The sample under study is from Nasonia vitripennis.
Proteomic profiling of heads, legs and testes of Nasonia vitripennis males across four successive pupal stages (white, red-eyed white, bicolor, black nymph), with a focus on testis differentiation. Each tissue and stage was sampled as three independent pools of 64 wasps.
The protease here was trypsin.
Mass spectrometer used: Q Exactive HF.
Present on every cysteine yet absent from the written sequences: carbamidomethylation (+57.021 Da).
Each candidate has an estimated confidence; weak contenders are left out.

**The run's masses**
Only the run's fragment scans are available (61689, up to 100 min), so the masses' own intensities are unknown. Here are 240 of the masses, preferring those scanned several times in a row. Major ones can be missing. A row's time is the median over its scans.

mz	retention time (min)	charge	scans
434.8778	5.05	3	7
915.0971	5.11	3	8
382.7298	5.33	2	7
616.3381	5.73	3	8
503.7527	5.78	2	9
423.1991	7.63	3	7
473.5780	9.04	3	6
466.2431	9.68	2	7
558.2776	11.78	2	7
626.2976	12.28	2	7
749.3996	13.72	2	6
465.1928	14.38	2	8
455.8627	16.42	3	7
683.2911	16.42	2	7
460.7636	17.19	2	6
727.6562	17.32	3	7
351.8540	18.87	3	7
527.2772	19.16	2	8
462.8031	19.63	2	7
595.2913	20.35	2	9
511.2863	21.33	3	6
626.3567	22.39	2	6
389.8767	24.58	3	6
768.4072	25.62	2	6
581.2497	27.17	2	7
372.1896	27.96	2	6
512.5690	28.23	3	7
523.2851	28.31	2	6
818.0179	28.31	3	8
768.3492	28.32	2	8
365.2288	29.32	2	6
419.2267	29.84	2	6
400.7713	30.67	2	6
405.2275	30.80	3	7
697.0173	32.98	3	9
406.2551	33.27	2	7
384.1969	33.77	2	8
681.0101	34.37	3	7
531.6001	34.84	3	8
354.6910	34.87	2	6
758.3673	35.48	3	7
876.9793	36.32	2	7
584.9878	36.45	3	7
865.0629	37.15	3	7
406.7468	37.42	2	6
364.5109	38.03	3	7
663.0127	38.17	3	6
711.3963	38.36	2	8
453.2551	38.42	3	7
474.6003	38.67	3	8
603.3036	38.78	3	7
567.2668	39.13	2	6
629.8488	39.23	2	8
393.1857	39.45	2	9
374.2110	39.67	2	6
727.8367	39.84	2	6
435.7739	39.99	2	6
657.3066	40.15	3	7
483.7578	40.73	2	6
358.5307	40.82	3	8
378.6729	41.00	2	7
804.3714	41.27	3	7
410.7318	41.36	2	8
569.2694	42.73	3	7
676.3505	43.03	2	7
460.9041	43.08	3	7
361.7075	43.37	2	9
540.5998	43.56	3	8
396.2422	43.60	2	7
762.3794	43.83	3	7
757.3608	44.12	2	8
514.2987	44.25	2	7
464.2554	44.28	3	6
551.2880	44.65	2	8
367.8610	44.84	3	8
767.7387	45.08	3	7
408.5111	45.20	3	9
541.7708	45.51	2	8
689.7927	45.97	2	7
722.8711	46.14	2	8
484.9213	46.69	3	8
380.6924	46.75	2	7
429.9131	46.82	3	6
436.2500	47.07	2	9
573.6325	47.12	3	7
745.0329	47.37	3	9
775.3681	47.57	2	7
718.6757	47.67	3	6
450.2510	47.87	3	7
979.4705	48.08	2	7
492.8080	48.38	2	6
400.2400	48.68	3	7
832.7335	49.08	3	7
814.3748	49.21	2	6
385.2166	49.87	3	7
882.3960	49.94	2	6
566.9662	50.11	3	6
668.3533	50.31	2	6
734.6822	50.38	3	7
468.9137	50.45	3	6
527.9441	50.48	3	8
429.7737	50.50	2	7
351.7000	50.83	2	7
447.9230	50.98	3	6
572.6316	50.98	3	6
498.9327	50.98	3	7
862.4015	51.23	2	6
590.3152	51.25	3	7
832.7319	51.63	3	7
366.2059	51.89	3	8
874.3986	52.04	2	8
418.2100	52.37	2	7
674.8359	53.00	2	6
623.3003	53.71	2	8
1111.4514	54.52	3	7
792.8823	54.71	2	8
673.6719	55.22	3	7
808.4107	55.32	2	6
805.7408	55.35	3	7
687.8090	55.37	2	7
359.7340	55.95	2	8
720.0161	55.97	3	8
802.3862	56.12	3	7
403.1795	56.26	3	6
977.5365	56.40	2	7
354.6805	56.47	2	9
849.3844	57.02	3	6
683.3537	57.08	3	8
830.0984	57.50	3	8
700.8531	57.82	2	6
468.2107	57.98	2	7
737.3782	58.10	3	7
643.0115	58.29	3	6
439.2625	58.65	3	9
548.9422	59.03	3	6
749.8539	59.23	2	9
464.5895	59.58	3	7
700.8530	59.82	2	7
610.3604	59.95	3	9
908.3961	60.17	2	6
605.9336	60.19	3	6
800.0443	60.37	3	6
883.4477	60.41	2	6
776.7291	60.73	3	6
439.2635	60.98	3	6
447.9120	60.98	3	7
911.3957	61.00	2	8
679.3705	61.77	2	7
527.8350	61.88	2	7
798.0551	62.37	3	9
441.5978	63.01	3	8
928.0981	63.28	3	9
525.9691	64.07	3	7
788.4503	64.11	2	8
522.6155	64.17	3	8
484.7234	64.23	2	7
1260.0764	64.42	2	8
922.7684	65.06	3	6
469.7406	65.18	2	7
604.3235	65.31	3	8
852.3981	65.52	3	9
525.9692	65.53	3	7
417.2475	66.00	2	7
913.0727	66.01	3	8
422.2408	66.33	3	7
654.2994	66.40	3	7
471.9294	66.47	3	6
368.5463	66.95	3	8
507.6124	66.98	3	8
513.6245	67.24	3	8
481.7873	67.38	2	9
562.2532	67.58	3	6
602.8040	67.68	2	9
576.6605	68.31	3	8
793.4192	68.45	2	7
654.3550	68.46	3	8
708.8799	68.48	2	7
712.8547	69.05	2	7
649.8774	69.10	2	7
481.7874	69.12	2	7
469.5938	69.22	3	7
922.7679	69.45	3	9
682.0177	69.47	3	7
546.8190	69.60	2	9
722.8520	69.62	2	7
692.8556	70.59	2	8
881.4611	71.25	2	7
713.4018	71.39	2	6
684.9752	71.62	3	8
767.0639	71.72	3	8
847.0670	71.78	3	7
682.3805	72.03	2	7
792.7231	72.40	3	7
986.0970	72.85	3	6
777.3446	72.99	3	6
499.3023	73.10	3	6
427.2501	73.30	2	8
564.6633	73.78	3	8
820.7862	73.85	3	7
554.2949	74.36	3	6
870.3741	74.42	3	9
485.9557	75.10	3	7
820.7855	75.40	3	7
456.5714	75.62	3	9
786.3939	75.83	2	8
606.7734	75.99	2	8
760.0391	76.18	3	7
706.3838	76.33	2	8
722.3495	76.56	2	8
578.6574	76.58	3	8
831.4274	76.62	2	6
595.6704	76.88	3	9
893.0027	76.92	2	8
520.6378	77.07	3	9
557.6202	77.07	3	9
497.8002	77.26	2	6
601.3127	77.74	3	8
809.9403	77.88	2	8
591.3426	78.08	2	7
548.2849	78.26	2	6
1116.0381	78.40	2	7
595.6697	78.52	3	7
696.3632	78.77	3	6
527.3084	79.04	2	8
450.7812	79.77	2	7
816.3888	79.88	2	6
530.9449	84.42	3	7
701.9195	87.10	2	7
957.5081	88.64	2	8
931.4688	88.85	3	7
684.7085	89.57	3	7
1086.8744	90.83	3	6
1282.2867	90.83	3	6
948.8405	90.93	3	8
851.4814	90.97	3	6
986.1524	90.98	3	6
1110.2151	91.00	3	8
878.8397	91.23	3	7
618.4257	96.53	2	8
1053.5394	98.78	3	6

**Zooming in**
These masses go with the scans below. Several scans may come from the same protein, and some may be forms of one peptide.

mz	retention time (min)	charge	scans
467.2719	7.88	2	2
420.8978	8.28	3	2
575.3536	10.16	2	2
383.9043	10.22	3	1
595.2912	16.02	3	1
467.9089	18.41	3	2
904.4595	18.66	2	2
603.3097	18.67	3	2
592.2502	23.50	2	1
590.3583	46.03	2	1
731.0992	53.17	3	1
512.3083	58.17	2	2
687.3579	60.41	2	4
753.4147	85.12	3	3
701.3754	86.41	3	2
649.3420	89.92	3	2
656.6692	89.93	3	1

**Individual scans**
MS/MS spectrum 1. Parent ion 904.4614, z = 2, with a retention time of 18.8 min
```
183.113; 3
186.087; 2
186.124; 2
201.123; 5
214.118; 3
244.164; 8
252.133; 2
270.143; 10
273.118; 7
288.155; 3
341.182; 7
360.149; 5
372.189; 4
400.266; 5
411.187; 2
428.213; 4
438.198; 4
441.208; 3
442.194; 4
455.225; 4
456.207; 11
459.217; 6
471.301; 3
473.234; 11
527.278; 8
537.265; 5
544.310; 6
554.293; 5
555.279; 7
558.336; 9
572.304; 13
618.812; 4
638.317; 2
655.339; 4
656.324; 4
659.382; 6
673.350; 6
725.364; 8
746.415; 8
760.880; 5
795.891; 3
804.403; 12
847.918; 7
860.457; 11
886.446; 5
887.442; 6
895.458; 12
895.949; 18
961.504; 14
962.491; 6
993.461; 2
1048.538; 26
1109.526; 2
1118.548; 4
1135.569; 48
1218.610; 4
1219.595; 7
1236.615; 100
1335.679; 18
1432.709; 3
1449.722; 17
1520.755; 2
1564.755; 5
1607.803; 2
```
Marked peaks: 1236.615 [y12+] | 1135.569 [y11+] | 1048.538 [y10+] | 1335.679 [y13+] | 895.949 [p-NH3++] | 1449.722 [y14+] | 961.504 [y9+] | 572.304 [b6+] | 804.403 [y16++] | 895.458 [p-H2O++] | 456.207 [b5-NH3+] | 473.234 [b5+] | 860.457 [y8+] | 270.143 [b3-H2O+] | 558.336 [y5+] | 725.364 [y14++] | 746.415 [y7+] | 244.164 [y2+] | 1219.595 [y12-NH3+] | 555.279 [b6-NH3+] | 847.918 [y17++] | 273.118 [SAN internal] | 341.182 [b4-H2O+] | 544.310 [a6+] | 673.350 [b7+] | 659.382 [y6+] | 760.880 [y15++] | 400.266 [y3+] | 1564.755 [b16+] | 201.123 [b2+] | 360.149 [SSAN internal] | 554.293 [b6-H2O+] | 372.189 [SANV internal] | 618.812 [y12++] | 656.324 [b7-NH3+] | 1218.610 [y12-H2O+] | 455.225 [b5-H2O+] | 1118.548 [y11-NH3+] | 655.339 [b7-H2O+] | 795.891 [y16-NH3++] | 183.113 [b2-H2O+] | 214.118 [NV internal] | 471.301 [y4+] | 1432.709 [y14-NH3+] | 288.155 [b3+] | 1607.803 [y16+] | 186.087 [AN internal] | 1520.755 [y15+] | 186.124 [NV-CO internal]
Putative peptide: LSSANVTSSTNSTSARPK
Confidence: confident, 99%
Protein: PPM-type phosphatase domain-containing protein (A0A7M7G8C3)

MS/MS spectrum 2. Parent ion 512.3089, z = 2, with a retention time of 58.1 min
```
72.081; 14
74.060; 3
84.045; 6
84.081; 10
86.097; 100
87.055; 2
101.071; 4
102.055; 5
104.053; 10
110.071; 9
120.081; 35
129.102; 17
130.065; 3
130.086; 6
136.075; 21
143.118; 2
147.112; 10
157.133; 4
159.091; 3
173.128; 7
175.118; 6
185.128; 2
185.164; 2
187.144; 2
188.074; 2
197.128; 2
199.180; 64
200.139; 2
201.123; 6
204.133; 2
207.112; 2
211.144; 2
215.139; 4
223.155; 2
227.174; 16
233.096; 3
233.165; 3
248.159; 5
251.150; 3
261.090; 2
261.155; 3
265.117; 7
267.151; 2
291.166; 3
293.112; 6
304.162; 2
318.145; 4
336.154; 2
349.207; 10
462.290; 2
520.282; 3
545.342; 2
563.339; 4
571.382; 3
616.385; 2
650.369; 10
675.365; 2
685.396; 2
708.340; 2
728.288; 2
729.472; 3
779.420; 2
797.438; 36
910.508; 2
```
Marked peaks: 86.097 [L/I immonium] | 199.180 [a2+] | 797.438 [y7+] | 120.081 [F immonium] | 129.102 [y1-H2O+] | 227.174 [b2+] | 147.112 [y1+] | 349.207 [y3+] | 650.369 [y6+] | 84.081 [K-NH3 immonium] | 130.086 [y1-NH3+] | 248.159 [y2+] | 563.339 [y5+] | 318.145 [FST-H2O internal] | 215.139 [TI internal] | 74.060 [T immonium] | 779.420 [y7-H2O+] | 187.144 [TI-CO internal] | 462.290 [y4+] | 336.154 [FST internal] | 197.128 [TI-H2O internal]
Putative peptide: LIFSTITTK
Confidence: confident, 99%
Protein: 26S proteasome regulatory subunit 6B (100115297, A0A7M7G292)

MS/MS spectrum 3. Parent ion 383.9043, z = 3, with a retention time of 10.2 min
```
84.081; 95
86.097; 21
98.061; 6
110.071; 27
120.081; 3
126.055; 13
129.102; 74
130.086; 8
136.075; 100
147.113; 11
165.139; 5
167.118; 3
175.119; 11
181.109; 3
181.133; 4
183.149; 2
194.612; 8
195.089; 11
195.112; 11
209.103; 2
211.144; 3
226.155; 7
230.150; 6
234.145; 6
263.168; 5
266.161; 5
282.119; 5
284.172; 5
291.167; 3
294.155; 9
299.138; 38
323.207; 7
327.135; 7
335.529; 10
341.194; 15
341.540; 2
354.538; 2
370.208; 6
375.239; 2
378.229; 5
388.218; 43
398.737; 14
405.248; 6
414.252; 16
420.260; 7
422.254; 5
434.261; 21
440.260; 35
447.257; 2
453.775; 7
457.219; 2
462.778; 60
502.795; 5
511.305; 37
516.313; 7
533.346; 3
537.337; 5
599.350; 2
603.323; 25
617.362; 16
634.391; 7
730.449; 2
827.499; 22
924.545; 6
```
Marked peaks: 84.081 [K-NH3 immonium] | 129.102 [y1-H2O+] | 462.778 [y9++] | 388.218 [y4+] | 511.305 [y10++] | 827.499 [y8+] | 86.097 [L/I immonium] | 617.362 [y6+] | 414.252 [y8++] | 147.113 [y1+] | 130.086 [y1-NH3+] | 194.612 [y4++] | 516.313 [y5+] | 453.775 [y9-H2O++] | 634.391 [b6+] | 323.207 [b3+] | 226.155 [b2+] | 420.260 [b4+] | 370.208 [y4-H2O+] | 924.545 [y9+] | 234.145 [y2+] | 405.248 [y8-H2O++] | 502.795 [y10-NH3++] | 537.337 [PPITK internal] | 378.229 [p-NH3+++] | 291.167 [y3+] | 533.346 [b5+] | 599.350 [y6-H2O+] | 730.449 [y7+]
Putative peptide: KPPPITKPGSK
Confidence: confident, 99%
Protein: PPM-type phosphatase domain-containing protein (A0A7M7G8C3)

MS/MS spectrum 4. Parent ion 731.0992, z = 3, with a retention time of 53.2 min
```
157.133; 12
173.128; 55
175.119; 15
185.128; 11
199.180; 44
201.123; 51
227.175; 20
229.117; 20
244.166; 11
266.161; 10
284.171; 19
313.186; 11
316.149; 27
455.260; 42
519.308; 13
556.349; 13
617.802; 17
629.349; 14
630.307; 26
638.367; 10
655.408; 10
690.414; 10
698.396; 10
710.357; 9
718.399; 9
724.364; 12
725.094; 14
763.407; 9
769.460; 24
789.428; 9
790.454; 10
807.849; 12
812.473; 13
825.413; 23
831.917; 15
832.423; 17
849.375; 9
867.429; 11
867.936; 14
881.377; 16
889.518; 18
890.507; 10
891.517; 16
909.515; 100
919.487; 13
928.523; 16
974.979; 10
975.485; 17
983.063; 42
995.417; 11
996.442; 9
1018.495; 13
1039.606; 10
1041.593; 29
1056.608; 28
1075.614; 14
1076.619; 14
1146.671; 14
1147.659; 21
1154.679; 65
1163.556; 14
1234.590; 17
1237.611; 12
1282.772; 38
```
Marked peaks: 909.515 [y9+] | 1154.679 [b10+] | 173.128 [LS-CO internal] | 201.123 [LS internal] | 199.180 [a2+] | 983.063 [y18++] | 455.260 [y9++] | 1282.772 [b11+] | 1041.593 [b9+] | 227.175 [b2+] | 229.117 [ID internal] | 284.171 [y2+] | 725.094 [p-H2O+++] | 519.308 [y10++] | 157.133 [AL-CO internal] | 185.128 [AL internal] | 313.186 [KPS internal] | 1039.606 [y19++] | 690.414 [b12++] | 266.161 [y2-H2O+]
Putative peptide: ILSTIDRELLKPSASVALHK
Confidence: probable, 90%
Protein: 26S proteasome regulatory subunit 6B (100115297, A0A7M7G292)

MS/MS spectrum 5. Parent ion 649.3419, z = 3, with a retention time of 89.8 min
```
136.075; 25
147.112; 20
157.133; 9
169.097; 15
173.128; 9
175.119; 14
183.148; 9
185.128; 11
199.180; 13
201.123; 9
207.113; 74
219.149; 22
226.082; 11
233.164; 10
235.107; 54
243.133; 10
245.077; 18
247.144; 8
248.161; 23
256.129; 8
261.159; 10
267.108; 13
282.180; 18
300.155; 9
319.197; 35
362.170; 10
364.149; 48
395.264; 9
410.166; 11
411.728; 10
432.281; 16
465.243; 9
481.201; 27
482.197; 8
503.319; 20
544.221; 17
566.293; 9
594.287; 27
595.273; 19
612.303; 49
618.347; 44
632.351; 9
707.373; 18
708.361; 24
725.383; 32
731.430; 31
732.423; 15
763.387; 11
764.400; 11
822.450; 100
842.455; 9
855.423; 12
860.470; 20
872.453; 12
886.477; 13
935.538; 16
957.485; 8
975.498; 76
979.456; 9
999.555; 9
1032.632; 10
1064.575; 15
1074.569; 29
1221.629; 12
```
Marked peaks: 975.498 [y9+] | 612.303 [b6+] | 618.347 [y6+] | 319.197 [y3+] | 725.383 [b7+] | 731.430 [y7+] | 1074.569 [y10+] | 594.287 [b6-H2O+] | 481.201 [b5-H2O+] | 708.361 [b7-NH3+] | 248.161 [y2+] | 219.149 [FV-CO internal] | 503.319 [y5+] | 860.470 [y8+] | 147.112 [y1+] | 595.273 [b6-NH3+] | 707.373 [b7-H2O+] | 245.077 [DE internal] | 282.180 [PAI internal] | 432.281 [y4+] | 169.097 [PA internal] | 1221.629 [y11+] | 855.423 [b8-NH3+] | 872.453 [b8+] | 185.128 [AI internal] | 410.166 [b4-H2O+] | 226.082 [b2-H2O+] | 243.133 [EI internal] | 362.170 [FVD internal] | 261.159 [IF internal] | 233.164 [IF-CO internal] | 300.155 [IDA internal] | 157.133 [AI-CO internal] | 842.455 [y8-H2O+] | 395.264 [PAII internal] | 247.144 [FV internal] | 957.485 [y9-H2O+] | 256.129 [SPA internal]
Putative peptide: ENSPAIIFVDEIDAIATK
Confidence: confident, 99%
Protein: 26S proteasome regulatory subunit 6B (100115297, A0A7M7G292)

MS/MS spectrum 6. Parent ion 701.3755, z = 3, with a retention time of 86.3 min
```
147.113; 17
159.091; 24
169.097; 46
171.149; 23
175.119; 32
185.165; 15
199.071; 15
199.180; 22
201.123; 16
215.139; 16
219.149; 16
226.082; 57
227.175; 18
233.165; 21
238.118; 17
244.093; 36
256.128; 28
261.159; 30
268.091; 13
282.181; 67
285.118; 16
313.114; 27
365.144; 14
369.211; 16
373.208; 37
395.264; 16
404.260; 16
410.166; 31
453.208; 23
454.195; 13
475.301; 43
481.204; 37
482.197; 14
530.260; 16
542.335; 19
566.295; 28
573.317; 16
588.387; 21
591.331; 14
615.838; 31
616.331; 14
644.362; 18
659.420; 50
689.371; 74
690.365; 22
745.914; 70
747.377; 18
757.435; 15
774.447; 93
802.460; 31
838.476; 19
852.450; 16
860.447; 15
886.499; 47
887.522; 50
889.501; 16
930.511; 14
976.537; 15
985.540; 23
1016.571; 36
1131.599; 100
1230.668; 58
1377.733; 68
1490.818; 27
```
Compared with scan 5, this peptide measures about 156.10 Da heavier. Shifted by that mass: scan 5's y2+ to 404.260 (y3+ here), y3+ to 475.301 (y4+ here), y4+ to 588.387 (y5+ here), y5+ to 659.420 (y6+ here), y6+ to 774.447 (y7+ here).
Marked peaks: 1131.599 [y10+] | 774.447 [y7+] | 689.371 [y12++] | 745.914 [y13++] | 1377.733 [y12+] | 282.181 [PAI internal] | 1230.668 [y11+] | 226.082 [b2-H2O+] | 887.522 [y8+] | 659.420 [y6+] | 886.499 [y16++] | 169.097 [PA internal] | 475.301 [y4+] | 481.204 [b5-H2O+] | 244.093 [b2+] | 1016.571 [y9+] | 175.119 [y1+] | 615.838 [y11++] | 802.460 [y14++] | 410.166 [b4-H2O+] | 261.159 [IF internal] | 256.128 [SPA internal] | 313.114 [b3-H2O+] | 1490.818 [y13+] | 199.180 [II-CO internal] | 233.165 [IF-CO internal] | 588.387 [y5+] | 542.335 [PAIIF internal] | 227.175 [II internal] | 238.118 [SPA-H2O internal] | 369.211 [SPAI internal] | 404.260 [y3+] | 395.264 [PAII internal]
Putative peptide: ENSPAIIFVDEIDAIATKR
Confidence: confident, 99%
Protein: 26S proteasome regulatory subunit 6B (100115297, A0A7M7G292)

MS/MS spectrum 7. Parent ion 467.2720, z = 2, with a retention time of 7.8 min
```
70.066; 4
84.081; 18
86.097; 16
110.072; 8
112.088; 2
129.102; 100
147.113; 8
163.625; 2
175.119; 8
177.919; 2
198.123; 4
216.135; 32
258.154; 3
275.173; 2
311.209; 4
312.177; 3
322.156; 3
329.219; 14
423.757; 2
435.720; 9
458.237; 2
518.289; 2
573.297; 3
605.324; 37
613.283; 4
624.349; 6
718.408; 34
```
Marked peaks: 129.102 [y1-H2O+] | 605.324 [y7+] | 718.408 [y8+] | 216.135 [b2+] | 84.081 [K-NH3 immonium] | 86.097 [L/I immonium] | 329.219 [b3+] | 147.113 [y1+] | 198.123 [b2-H2O+] | 311.209 [b3-H2O+] | 518.289 [y6+] | 275.173 [y3+] | 423.757 [y9++]
Putative peptide: SKISATAGAK
Confidence: confident, 99%
Protein: PPM-type phosphatase domain-containing protein (A0A7M7G8C3)

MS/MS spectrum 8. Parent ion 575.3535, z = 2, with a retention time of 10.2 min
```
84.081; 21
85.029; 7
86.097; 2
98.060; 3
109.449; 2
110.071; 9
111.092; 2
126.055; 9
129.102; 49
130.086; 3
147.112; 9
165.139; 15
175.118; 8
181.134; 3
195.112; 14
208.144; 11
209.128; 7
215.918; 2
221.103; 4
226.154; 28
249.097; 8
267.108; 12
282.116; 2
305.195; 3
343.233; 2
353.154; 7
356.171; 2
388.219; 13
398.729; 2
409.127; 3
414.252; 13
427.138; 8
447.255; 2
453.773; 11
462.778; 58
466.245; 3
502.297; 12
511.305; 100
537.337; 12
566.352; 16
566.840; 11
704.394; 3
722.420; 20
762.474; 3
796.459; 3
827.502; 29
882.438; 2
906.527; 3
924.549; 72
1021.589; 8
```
The same neutral mass as scan 3, at another charge and at about the same time. Recurring here: that scan's b2+, y1+, y4+, y8+, y8++, y9+, y9++ and y10++.
Marked peaks: 511.305 [y10++] | 924.549 [y9+] | 462.778 [y9++] | 129.102 [y1-H2O+] | 827.502 [y8+] | 226.154 [b2+] | 84.081 [K-NH3 immonium] | 566.352 [p-H2O++] | 195.112 [PP internal] | 414.252 [y8++] | 388.219 [y4+] | 537.337 [PPITK internal] | 502.297 [b10++] | 208.144 [b2-H2O+] | 453.773 [y9-H2O++] | 566.840 [p-NH3++] | 147.112 [y1+] | 1021.589 [y10+] | 209.128 [b2-NH3+] | 762.474 [b7+] | 130.086 [y1-NH3+] | 305.195 [b3-H2O+] | 906.527 [y9-H2O+] | 343.233 [ITK internal] | 86.097 [L/I immonium]
Putative peptide: KPPPITKPGSK
Confidence: confident, 99%
Protein: PPM-type phosphatase domain-containing protein (A0A7M7G8C3)

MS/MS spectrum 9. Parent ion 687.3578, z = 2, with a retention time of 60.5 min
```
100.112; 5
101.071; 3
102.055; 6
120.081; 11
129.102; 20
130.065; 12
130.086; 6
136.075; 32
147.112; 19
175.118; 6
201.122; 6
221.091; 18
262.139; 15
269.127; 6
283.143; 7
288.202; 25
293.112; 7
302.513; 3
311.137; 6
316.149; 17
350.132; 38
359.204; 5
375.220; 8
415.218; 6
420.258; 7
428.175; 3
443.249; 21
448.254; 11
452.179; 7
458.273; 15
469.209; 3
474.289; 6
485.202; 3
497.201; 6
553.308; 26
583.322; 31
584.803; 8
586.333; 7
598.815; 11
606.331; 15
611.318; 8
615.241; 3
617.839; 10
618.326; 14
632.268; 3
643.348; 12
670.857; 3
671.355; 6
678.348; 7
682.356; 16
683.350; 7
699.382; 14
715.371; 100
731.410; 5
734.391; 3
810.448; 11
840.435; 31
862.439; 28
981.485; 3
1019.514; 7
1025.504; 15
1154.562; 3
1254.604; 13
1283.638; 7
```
Marked peaks: 136.075 [Y immonium] | 840.435 [y7+] | 129.102 [y1-H2O+] | 147.112 [y1+] | 375.220 [y3+] | 678.348 [p-H2O++] | 671.355 [b5+] | 102.055 [E immonium] | 130.086 [y1-NH3+] | 981.485 [b8-H2O+] | 101.071 [Q immonium]
Putative peptide: KEYLHAQEEVK
Confidence: probable, 90%
Protein: 26S proteasome regulatory subunit 6B (100115297, A0A7M7G292)
Probably co-isolated: YGEYFPGTGDLR (2+), giving 175.118 [y1+] | 221.091 [b2+] | 288.202 [y2+] | 350.132 [b3+] | 715.371 [y7+] | 862.439 [y8+] | 1025.504 [y9+]

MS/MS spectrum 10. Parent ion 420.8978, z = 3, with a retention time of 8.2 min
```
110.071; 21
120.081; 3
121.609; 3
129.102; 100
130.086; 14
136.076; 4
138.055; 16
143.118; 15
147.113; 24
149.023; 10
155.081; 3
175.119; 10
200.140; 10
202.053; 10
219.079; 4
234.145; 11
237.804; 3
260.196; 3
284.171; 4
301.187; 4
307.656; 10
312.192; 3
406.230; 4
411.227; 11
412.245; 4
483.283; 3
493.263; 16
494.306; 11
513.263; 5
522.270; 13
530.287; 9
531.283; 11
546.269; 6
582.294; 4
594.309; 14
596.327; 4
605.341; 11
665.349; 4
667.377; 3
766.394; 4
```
Marked peaks: 129.102 [y1-H2O+] | 147.113 [y1+] | 493.263 [y5+] | 594.309 [y6+] | 130.086 [y1-NH3+] | 522.270 [y11-H2O++] | 531.283 [y11++] | 234.145 [y2+] | 200.140 [b2+] | 766.394 [y8+] | 406.230 [y4+] | 665.349 [y7+] | 667.377 [b7+]
Putative peptide: AKPPTTATSTASK
Confidence: confident, 99%
Protein: PPM-type phosphatase domain-containing protein (A0A7M7G8C3)

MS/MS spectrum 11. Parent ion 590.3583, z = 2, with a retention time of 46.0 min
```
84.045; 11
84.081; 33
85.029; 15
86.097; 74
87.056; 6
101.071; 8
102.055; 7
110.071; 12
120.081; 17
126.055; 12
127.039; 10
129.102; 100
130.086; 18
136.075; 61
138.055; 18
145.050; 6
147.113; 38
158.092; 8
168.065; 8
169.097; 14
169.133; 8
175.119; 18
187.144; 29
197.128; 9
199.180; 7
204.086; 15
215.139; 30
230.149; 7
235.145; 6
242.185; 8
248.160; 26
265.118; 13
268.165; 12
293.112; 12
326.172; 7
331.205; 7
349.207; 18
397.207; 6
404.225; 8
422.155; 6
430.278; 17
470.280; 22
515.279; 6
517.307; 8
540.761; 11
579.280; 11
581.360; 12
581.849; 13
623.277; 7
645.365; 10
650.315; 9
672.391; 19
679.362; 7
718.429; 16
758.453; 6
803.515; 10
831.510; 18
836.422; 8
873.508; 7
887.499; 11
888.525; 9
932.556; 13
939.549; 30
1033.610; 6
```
Against scan 2, this peptide measures about 156.10 Da heavier. Recurring here: that scan's y1+, y2+ and y3+.
Marked peaks: 129.102 [y1-H2O+] | 86.097 [L/I immonium] | 147.113 [y1+] | 84.081 [K-NH3 immonium] | 248.160 [y2+] | 831.510 [b7+] | 349.207 [y3+] | 130.086 [y1-NH3+] | 120.081 [F immonium] | 718.429 [b6+] | 932.556 [b8+] | 581.849 [p-NH3++] | 581.360 [p-H2O++] | 803.515 [a7+] | 517.307 [b9++] | 230.149 [y2-H2O+] | 1033.610 [b9+]
Putative peptide: RLIFSTITTK
Confidence: probable, 90%
Protein: 26S proteasome regulatory subunit 6B (100115297, A0A7M7G292)

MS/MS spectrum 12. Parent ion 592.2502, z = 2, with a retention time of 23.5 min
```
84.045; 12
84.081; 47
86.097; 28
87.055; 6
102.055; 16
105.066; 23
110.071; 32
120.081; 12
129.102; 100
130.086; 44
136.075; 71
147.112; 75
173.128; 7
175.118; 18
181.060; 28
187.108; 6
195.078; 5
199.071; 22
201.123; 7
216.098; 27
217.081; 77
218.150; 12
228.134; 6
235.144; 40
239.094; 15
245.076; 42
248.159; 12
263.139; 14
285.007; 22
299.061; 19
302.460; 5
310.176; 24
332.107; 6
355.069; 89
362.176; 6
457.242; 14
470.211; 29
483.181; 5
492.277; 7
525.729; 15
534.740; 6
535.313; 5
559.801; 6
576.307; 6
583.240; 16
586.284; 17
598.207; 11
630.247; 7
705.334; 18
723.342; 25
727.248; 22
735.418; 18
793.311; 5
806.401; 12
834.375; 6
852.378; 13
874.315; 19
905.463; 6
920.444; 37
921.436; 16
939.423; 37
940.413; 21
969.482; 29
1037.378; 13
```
Marked peaks: 129.102 [y1-H2O+] | 217.081 [a2+] | 147.112 [y1+] | 136.075 [Y immonium] | 84.081 [K-NH3 immonium] | 130.086 [y1-NH3+] | 245.076 [b2+] | 939.423 [y7+] | 110.071 [H immonium] | 470.211 [y7++] | 723.342 [y5+] | 310.176 [y2+] | 727.248 [b6+] | 874.315 [b7+] | 705.334 [y5-H2O+] | 586.284 [y4+] | 583.240 [p-H2O++] | 102.055 [E immonium] | 525.729 [y8-H2O++] | 457.242 [y3+] | 852.378 [y6+] | 1037.378 [b8+] | 84.045 [E-H2O immonium] | 120.081 [F immonium] | 598.207 [b5+] | 834.375 [y6-H2O+] | 362.176 [y5++] | 332.107 [b3+] | 483.181 [ESEH internal]
Putative peptide: DESEHEFYK
Confidence: confident, 99%
Protein: 26S proteasome regulatory subunit 6B (100115297, A0A7M7G292)

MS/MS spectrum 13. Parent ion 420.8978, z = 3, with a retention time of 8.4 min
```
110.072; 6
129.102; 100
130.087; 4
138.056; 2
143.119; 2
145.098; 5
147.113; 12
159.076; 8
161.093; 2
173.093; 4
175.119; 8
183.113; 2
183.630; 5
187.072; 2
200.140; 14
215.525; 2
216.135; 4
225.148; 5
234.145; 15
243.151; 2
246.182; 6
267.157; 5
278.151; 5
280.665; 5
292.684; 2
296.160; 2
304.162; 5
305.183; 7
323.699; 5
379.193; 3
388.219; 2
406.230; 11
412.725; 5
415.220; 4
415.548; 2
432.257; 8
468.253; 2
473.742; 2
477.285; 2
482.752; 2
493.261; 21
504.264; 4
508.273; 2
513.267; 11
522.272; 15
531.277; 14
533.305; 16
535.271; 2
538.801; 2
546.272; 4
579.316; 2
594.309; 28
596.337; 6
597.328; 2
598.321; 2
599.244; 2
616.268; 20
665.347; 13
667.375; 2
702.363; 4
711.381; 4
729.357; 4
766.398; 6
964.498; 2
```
Same precursor as scan 10 and at about the same time. Shared peaks include scan 10's y1+, y2+, y4+, y5+, y6+, y7+, y8+ and y11++.
Marked peaks: 129.102 [y1-H2O+] | 594.309 [y6+] | 493.261 [y5+] | 234.145 [y2+] | 522.272 [y11-H2O++] | 531.277 [y11++] | 200.140 [b2+] | 665.347 [y7+] | 147.113 [y1+] | 406.230 [y4+] | 305.183 [y3+] | 766.398 [y8+] | 596.337 [b6+] | 278.151 [PPT-H2O internal] | 130.087 [y1-NH3+] | 415.220 [p-NH3+++] | 216.135 [y2-H2O+] | 183.113 [b2-NH3+] | 296.160 [PPT internal] | 667.375 [b7+] | 477.285 [b5-H2O+] | 482.752 [y10++] | 473.742 [y10-H2O++] | 579.316 [b6-NH3+] | 388.219 [y4-H2O+] | 964.498 [y10+]
Putative peptide: AKPPTTATSTASK
Confidence: confident, 99%
Protein: PPM-type phosphatase domain-containing protein (A0A7M7G8C3)

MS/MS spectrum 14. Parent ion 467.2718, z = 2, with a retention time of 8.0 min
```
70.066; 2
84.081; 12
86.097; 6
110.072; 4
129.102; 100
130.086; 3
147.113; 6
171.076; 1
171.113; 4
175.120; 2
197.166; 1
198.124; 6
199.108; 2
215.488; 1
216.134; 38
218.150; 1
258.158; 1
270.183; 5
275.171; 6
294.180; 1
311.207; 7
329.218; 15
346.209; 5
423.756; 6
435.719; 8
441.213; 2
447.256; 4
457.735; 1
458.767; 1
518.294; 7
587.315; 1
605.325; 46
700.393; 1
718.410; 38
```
Same precursor as scan 7 and at about the same time. The peaks in common include that scan's b2+, b3+, y1+, y3+, y6+, y7+, y8+ and y9++.
Marked peaks: 129.102 [y1-H2O+] | 605.325 [y7+] | 216.134 [b2+] | 718.410 [y8+] | 329.218 [b3+] | 84.081 [K-NH3 immonium] | 311.207 [b3-H2O+] | 518.294 [y6+] | 198.124 [b2-H2O+] | 275.171 [y3+] | 147.113 [y1+] | 86.097 [L/I immonium] | 423.756 [y9++] | 346.209 [y4+] | 447.256 [y5+] | 130.086 [y1-NH3+] | 199.108 [b2-NH3+] | 700.393 [y8-H2O+] | 218.150 [y2+] | 587.315 [y7-H2O+]
Putative peptide: SKISATAGAK
Confidence: confident, 99%
Protein: PPM-type phosphatase domain-containing protein (A0A7M7G8C3)

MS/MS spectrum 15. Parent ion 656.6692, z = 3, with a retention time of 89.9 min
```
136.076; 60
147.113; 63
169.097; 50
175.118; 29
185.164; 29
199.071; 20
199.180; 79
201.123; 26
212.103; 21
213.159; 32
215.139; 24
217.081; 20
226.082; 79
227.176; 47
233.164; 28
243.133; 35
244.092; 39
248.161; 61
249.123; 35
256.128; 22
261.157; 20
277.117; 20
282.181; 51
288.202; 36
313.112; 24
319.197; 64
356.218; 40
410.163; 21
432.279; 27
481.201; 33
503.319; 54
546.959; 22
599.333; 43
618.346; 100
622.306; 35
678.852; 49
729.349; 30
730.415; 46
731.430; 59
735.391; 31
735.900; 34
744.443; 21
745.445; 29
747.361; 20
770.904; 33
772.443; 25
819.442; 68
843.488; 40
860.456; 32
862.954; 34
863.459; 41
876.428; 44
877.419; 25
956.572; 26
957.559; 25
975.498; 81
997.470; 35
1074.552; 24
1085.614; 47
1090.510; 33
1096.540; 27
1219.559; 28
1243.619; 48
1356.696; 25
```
Compared with scan 5, the neutral mass is about 21.98 Da heavier. Recurring here: that scan's y1+, y2+, y3+, y4+, y5+, y6+, y7+ and y8+. Moved by the same mass: scan 5's y9+ to 997.470, y10+ to 1096.540, y11+ to 1243.619.
Marked peaks: 618.346 [y6+] | 199.180 [II-CO internal] | 226.082 [b2-H2O+] | 819.442 [y15++] | 319.197 [y3+] | 147.113 [y1+] | 248.161 [y2+] | 731.430 [y7+] | 503.319 [y5+] | 282.181 [PAI internal] | 169.097 [PA internal] | 678.852 [y12++] | 1243.619 [y11+] | 227.176 [II internal] | 863.459 [y16++ isotope] | 244.092 [b2+] | 622.306 [y11++] | 243.133 [EI internal] | 997.470 [y9+] | 862.954 [y16++] | 770.904 [y14++] | 1090.510 [b10-H2O+] | 481.201 [b5-H2O+] | 860.456 [y8+] | 735.391 [y13++] | 1219.559 [b11-H2O+] | 233.164 [IF-CO internal] | 432.279 [y4+] | 1096.540 [y10+] | 1356.696 [y12+] | 215.139 [EI-CO internal] | 313.112 [b3-H2O+] | 256.128 [SPA internal] | 410.163 [b4-H2O+] | 261.157 [IF internal]
Putative peptide: ENSPAIIFVDEIDAIATK + a sodium ion in place of a proton (+21.982 Da) (site open)
Confidence: probable, 90%
Protein: 26S proteasome regulatory subunit 6B (100115297, A0A7M7G292)

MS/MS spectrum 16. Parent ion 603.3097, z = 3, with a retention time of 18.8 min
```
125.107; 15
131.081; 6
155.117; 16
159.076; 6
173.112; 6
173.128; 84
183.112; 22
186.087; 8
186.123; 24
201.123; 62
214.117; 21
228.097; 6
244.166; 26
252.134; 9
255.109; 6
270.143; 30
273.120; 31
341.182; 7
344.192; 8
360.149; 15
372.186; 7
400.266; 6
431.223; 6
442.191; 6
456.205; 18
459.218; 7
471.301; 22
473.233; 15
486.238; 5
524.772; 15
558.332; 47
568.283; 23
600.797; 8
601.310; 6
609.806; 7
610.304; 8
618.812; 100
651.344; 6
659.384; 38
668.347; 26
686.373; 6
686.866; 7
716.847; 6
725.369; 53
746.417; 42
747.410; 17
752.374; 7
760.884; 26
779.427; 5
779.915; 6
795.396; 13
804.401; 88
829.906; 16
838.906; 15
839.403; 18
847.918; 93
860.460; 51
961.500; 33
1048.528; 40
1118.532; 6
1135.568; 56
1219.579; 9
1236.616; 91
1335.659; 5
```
The same neutral mass as scan 1, at another charge and at about the same time. Recurring here: scan 1's y10+, y11+, y12+, y12++, y14++, y15++, y16++ and y17++.
Marked peaks: 618.812 [y12++] | 847.918 [y17++] | 1236.616 [y12+] | 804.401 [y16++] | 173.128 [a2+] | 201.123 [b2+] | 1135.568 [y11+] | 725.369 [y14++] | 860.460 [y8+] | 558.332 [y5+] | 746.417 [y7+] | 1048.528 [y10+] | 659.384 [y6+] | 961.500 [y9+] | 273.120 [SAN internal] | 270.143 [b3-H2O+] | 668.347 [y13++] | 244.166 [y2+] | 760.884 [y15++] | 186.123 [NV-CO internal] | 568.283 [y11++] | 183.112 [b2-H2O+] | 471.301 [y4+] | 214.117 [NV internal] | 839.403 [y17-NH3++] | 456.205 [b5-NH3+] | 473.233 [b5+] | 838.906 [y17-H2O++] | 524.772 [y10++] | 360.149 [SSAN internal] | 795.396 [y16-H2O++] | 1219.579 [y12-NH3+] | 186.087 [AN internal] | 610.304 [y12-NH3++] | 372.186 [SANV internal] | 341.182 [b4-H2O+] | 609.806 [y12-H2O++] | 752.374 [y15-NH3++] | 1118.532 [y11-NH3+] | 716.847 [y14-NH3++] | 159.076 [SA internal] | 255.109 [SAN-H2O internal] | 400.266 [y3+] | 131.081 [SA-CO internal]
Putative peptide: LSSANVTSSTNSTSARPK
Confidence: confident, 99%
Protein: PPM-type phosphatase domain-containing protein (A0A7M7G8C3)

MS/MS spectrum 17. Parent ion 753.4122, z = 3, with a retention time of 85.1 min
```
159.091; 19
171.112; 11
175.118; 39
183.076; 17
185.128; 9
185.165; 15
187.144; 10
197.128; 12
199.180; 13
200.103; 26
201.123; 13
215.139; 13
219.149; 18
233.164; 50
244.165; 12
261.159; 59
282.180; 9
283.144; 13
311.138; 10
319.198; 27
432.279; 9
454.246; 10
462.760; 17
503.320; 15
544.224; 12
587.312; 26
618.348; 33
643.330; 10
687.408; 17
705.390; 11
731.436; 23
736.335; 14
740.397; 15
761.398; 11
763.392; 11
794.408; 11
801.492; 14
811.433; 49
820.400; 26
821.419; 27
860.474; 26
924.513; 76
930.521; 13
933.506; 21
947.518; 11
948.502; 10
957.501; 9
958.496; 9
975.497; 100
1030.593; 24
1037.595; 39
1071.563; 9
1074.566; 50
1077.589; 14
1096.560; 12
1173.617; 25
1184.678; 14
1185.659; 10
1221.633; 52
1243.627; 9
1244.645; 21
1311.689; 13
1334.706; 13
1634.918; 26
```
Relative to scan 5, the neutral mass is about 312.21 Da heavier. The peaks in common include scan 5's y4+, y5+, y6+, y7+, y8+, y9+, y10+ and y11+. Moved by the same mass: scan 5's b6+ to 924.513 (b9+ here), b7+ to 1037.595 (b10+ here), b8+ to 1184.678 (b11+ here).
Marked peaks: 975.497 [y9+] | 924.513 [b9+] | 261.159 [IF internal] | 1221.633 [y11+] | 1074.566 [y10+] | 233.164 [IF-CO internal] | 811.433 [b8+] | 1037.595 [b10+] | 618.348 [y6+] | 319.198 [y3+] | 860.474 [y8+] | 731.436 [y7+] | 462.760 [b9++] | 740.397 [b7+] | 503.320 [y5+] | 1184.678 [b11+] | 1334.706 [y12+] | 794.408 [b8-NH3+] | 643.330 [b6+] | 454.246 [b9-NH3++] | 958.496 [y9-H2O+ isotope] | 185.128 [b2+] | 957.501 [y9-H2O+] | 282.180 [PAI internal] | 432.279 [y4+]
Putative peptide: LAKENSPAIIFVDEIDAIATK
Confidence: confident, 99%
Protein: 26S proteasome regulatory subunit 6B (100115297, A0A7M7G292)
Probably co-isolated: AQPSLKPLIAYFEGELNKLK (3+), giving 200.103 [b2+] | 930.521 [y8+] | 1077.589 [y9+] | 1311.689 [y11+] | 1634.918 [y14+]

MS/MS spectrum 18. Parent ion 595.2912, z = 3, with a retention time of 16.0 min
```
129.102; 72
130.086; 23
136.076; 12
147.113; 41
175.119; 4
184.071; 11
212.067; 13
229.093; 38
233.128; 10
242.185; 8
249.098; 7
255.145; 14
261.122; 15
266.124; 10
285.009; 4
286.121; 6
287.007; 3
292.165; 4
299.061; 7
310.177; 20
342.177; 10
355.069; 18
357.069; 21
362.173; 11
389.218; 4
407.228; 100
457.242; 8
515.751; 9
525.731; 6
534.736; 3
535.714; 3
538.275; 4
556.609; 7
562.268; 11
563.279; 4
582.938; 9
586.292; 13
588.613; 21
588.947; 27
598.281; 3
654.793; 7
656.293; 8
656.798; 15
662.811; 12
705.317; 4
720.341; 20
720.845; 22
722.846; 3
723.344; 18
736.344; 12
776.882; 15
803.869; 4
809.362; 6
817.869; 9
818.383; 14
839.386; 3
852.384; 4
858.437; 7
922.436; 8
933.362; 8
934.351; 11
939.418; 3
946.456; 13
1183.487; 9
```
Marked peaks: 129.102 [y1-H2O+] | 147.113 [y1+] | 229.093 [b2+] | 588.947 [p-NH3+++ isotope] | 130.086 [y1-NH3+] | 720.845 [y11++ isotope] | 588.613 [p-NH3+++] | 720.341 [y11++] | 310.177 [y2+] | 723.344 [y5+] | 656.798 [y10++ isotope] | 776.882 [y12++] | 586.292 [y4+] | 212.067 [b2-NH3+] | 736.344 [b12++] | 662.811 [b11++] | 136.076 [Y immonium] | 362.173 [y5++] | 342.177 [b3+] | 817.869 [b13++] | 1183.487 [y9+] | 656.293 [y10++] | 457.242 [y3+] | 525.731 [y8-H2O++] | 809.362 [b13-NH3++] | 852.384 [y6+] | 292.165 [y2-H2O+] | 534.736 [y8++] | 598.281 [b10++] | 939.418 [y7+]
Putative peptide: NNIKKDESEHEFYK with an M+3 precursor
Confidence: confident, 99%
Protein: 26S proteasome regulatory subunit 6B (100115297, A0A7M7G292)

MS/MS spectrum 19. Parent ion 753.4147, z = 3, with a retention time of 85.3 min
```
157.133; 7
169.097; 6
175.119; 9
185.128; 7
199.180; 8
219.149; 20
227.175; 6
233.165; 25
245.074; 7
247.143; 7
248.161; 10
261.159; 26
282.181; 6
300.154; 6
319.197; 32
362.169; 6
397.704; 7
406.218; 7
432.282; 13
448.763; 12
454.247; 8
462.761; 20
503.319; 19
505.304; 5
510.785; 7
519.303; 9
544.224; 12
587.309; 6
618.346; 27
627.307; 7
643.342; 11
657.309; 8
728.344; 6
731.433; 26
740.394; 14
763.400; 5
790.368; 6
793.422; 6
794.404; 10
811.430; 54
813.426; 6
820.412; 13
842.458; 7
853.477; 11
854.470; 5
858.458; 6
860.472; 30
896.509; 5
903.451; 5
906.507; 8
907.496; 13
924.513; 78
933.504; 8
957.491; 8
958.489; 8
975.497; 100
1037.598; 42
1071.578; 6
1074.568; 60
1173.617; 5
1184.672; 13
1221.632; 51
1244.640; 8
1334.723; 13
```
Same precursor as scan 17 and at about the same time. Shared peaks include that scan's y5+, y6+, y7+, y8+, y9+, y10+, y11+ and y12+.
Marked peaks: 975.497 [y9+] | 924.513 [b9+] | 1074.568 [y10+] | 811.430 [b8+] | 1221.632 [y11+] | 1037.598 [b10+] | 319.197 [y3+] | 860.472 [y8+] | 618.346 [y6+] | 261.159 [IF internal] | 731.433 [y7+] | 233.165 [IF-CO internal] | 219.149 [FV-CO internal] | 462.761 [b9++] | 503.319 [y5+] | 740.394 [b7+] | 1184.672 [b11+] | 907.496 [b9-NH3+] | 1334.723 [y12+] | 432.282 [y4+] | 643.342 [b6+] | 248.161 [y2+] | 794.404 [b8-NH3+] | 519.303 [b10++] | 958.489 [y9-H2O+ isotope] | 199.180 [II-CO internal] | 906.507 [b9-H2O+] | 957.491 [y9-H2O+] | 454.247 [b9-NH3++] | 406.218 [b8++] | 842.458 [y8-H2O+] | 185.128 [b2+] | 245.074 [DE internal] | 247.143 [FV internal] | 157.133 [a2+] | 397.704 [b8-NH3++] | 510.785 [b10-NH3++] | 362.169 [FVD internal] | 227.175 [II internal] | 300.154 [IDA internal] | 282.181 [PAI internal] | 169.097 [PA internal] | 793.422 [b8-H2O+]
Putative peptide: LAKENSPAIIFVDEIDAIATK
Confidence: confident, 99%
Protein: 26S proteasome regulatory subunit 6B (100115297, A0A7M7G292)

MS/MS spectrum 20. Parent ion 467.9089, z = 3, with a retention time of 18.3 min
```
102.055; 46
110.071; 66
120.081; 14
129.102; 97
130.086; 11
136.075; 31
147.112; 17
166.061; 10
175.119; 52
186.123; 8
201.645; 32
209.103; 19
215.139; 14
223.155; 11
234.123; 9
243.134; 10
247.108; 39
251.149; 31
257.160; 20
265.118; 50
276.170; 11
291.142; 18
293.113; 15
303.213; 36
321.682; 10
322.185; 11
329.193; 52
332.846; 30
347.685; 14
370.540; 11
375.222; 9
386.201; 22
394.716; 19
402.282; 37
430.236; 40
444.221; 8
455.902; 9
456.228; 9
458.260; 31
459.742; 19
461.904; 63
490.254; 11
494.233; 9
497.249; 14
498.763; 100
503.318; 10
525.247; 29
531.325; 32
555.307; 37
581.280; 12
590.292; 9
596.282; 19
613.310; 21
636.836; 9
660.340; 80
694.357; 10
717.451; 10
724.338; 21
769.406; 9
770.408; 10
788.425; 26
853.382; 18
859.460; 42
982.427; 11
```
Marked peaks: 498.763 [y8++] | 110.071 [H immonium] | 461.904 [p-H2O+++] | 175.119 [y1+] | 265.118 [a2+] | 102.055 [a1+] | 859.460 [y7+] | 430.236 [y7++] | 402.282 [y3+] | 555.307 [y9++] | 303.213 [y2+] | 201.645 [y3++] | 531.325 [y4+] | 251.149 [LH internal] | 136.075 [Y immonium] | 332.846 [y8+++] | 525.247 [b4-H2O+] | 788.425 [y6+] | 386.201 [y6-NH3++] | 724.338 [b6-H2O+] | 257.160 [y4-H2O++] | 209.103 [HA internal] | 394.716 [y6++] | 596.282 [b5-H2O+] | 853.382 [b7-H2O+] | 293.113 [b2+] | 490.254 [y8-NH3++] | 223.155 [LH-CO internal] | 370.540 [y9+++] | 982.427 [b8-H2O+] | 322.185 [LHA internal] | 770.408 [y6-H2O+] | 321.682 [y5-H2O++] | 636.836 [y10++]
Putative peptide: EYLHAQEEVKR
Confidence: confident, 99%
Protein: 26S proteasome regulatory subunit 6B (100115297, A0A7M7G292)
Probably co-isolated: EIIHDPGR (2+), giving 243.134 [b2+] | 329.193 [y3+] | 444.221 [y4+] | 581.280 [y5+] | 694.357 [y6+]

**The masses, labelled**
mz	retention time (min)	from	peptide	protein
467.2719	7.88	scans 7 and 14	SKISATAGAK	PPM-type phosphatase domain-containing protein (A0A7M7G8C3)
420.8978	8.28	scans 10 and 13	AKPPTTATSTASK	PPM-type phosphatase domain-containing protein (A0A7M7G8C3)
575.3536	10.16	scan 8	KPPPITKPGSK	PPM-type phosphatase domain-containing protein (A0A7M7G8C3)
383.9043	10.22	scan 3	KPPPITKPGSK	PPM-type phosphatase domain-containing protein (A0A7M7G8C3)
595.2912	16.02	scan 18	NNIKKDESEHEFYK with an M+3 precursor	26S proteasome regulatory subunit 6B (A0A7M7G292)
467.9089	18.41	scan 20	EYLHAQEEVKR	26S proteasome regulatory subunit 6B (A0A7M7G292)
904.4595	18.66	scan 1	LSSANVTSSTNSTSARPK	PPM-type phosphatase domain-containing protein (A0A7M7G8C3)
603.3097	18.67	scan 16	LSSANVTSSTNSTSARPK	PPM-type phosphatase domain-containing protein (A0A7M7G8C3)
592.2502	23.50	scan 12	DESEHEFYK	26S proteasome regulatory subunit 6B (A0A7M7G292)
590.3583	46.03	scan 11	RLIFSTITTK	26S proteasome regulatory subunit 6B (A0A7M7G292)
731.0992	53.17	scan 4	ILSTIDRELLKPSASVALHK	26S proteasome regulatory subunit 6B (A0A7M7G292)
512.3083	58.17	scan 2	LIFSTITTK	26S proteasome regulatory subunit 6B (A0A7M7G292)
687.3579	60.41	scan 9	KEYLHAQEEVK	26S proteasome regulatory subunit 6B (A0A7M7G292)
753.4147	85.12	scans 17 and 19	LAKENSPAIIFVDEIDAIATK	26S proteasome regulatory subunit 6B (A0A7M7G292)
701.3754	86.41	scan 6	ENSPAIIFVDEIDAIATKR	26S proteasome regulatory subunit 6B (A0A7M7G292)
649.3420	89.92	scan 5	ENSPAIIFVDEIDAIATK	26S proteasome regulatory subunit 6B (A0A7M7G292)
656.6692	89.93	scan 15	ENSPAIIFVDEIDAIATK + a sodium ion in place of a proton (+21.982 Da) (site open)	26S proteasome regulatory subunit 6B (A0A7M7G292)

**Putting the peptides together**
- Scans 1, 3, 7, 8, 10, 13, 14 and 16: 4 peptides of PPM-type phosphatase domain-containing protein (A0A7M7G8C3). These scans cover residues 1657-1669, 1709-1726, 1739-1748 and 1813-1823 of its 1906 residues.
- Scans 2, 4, 5, 6, 9, 11, 12, 15, 17, 18, 19 and 20: 10 peptides of 26S proteasome regulatory subunit 6B (100115297, A0A7M7G292). These scans cover residues 67-78, 112-131, 250-271, 339-348 and 402-415 of its 415 residues.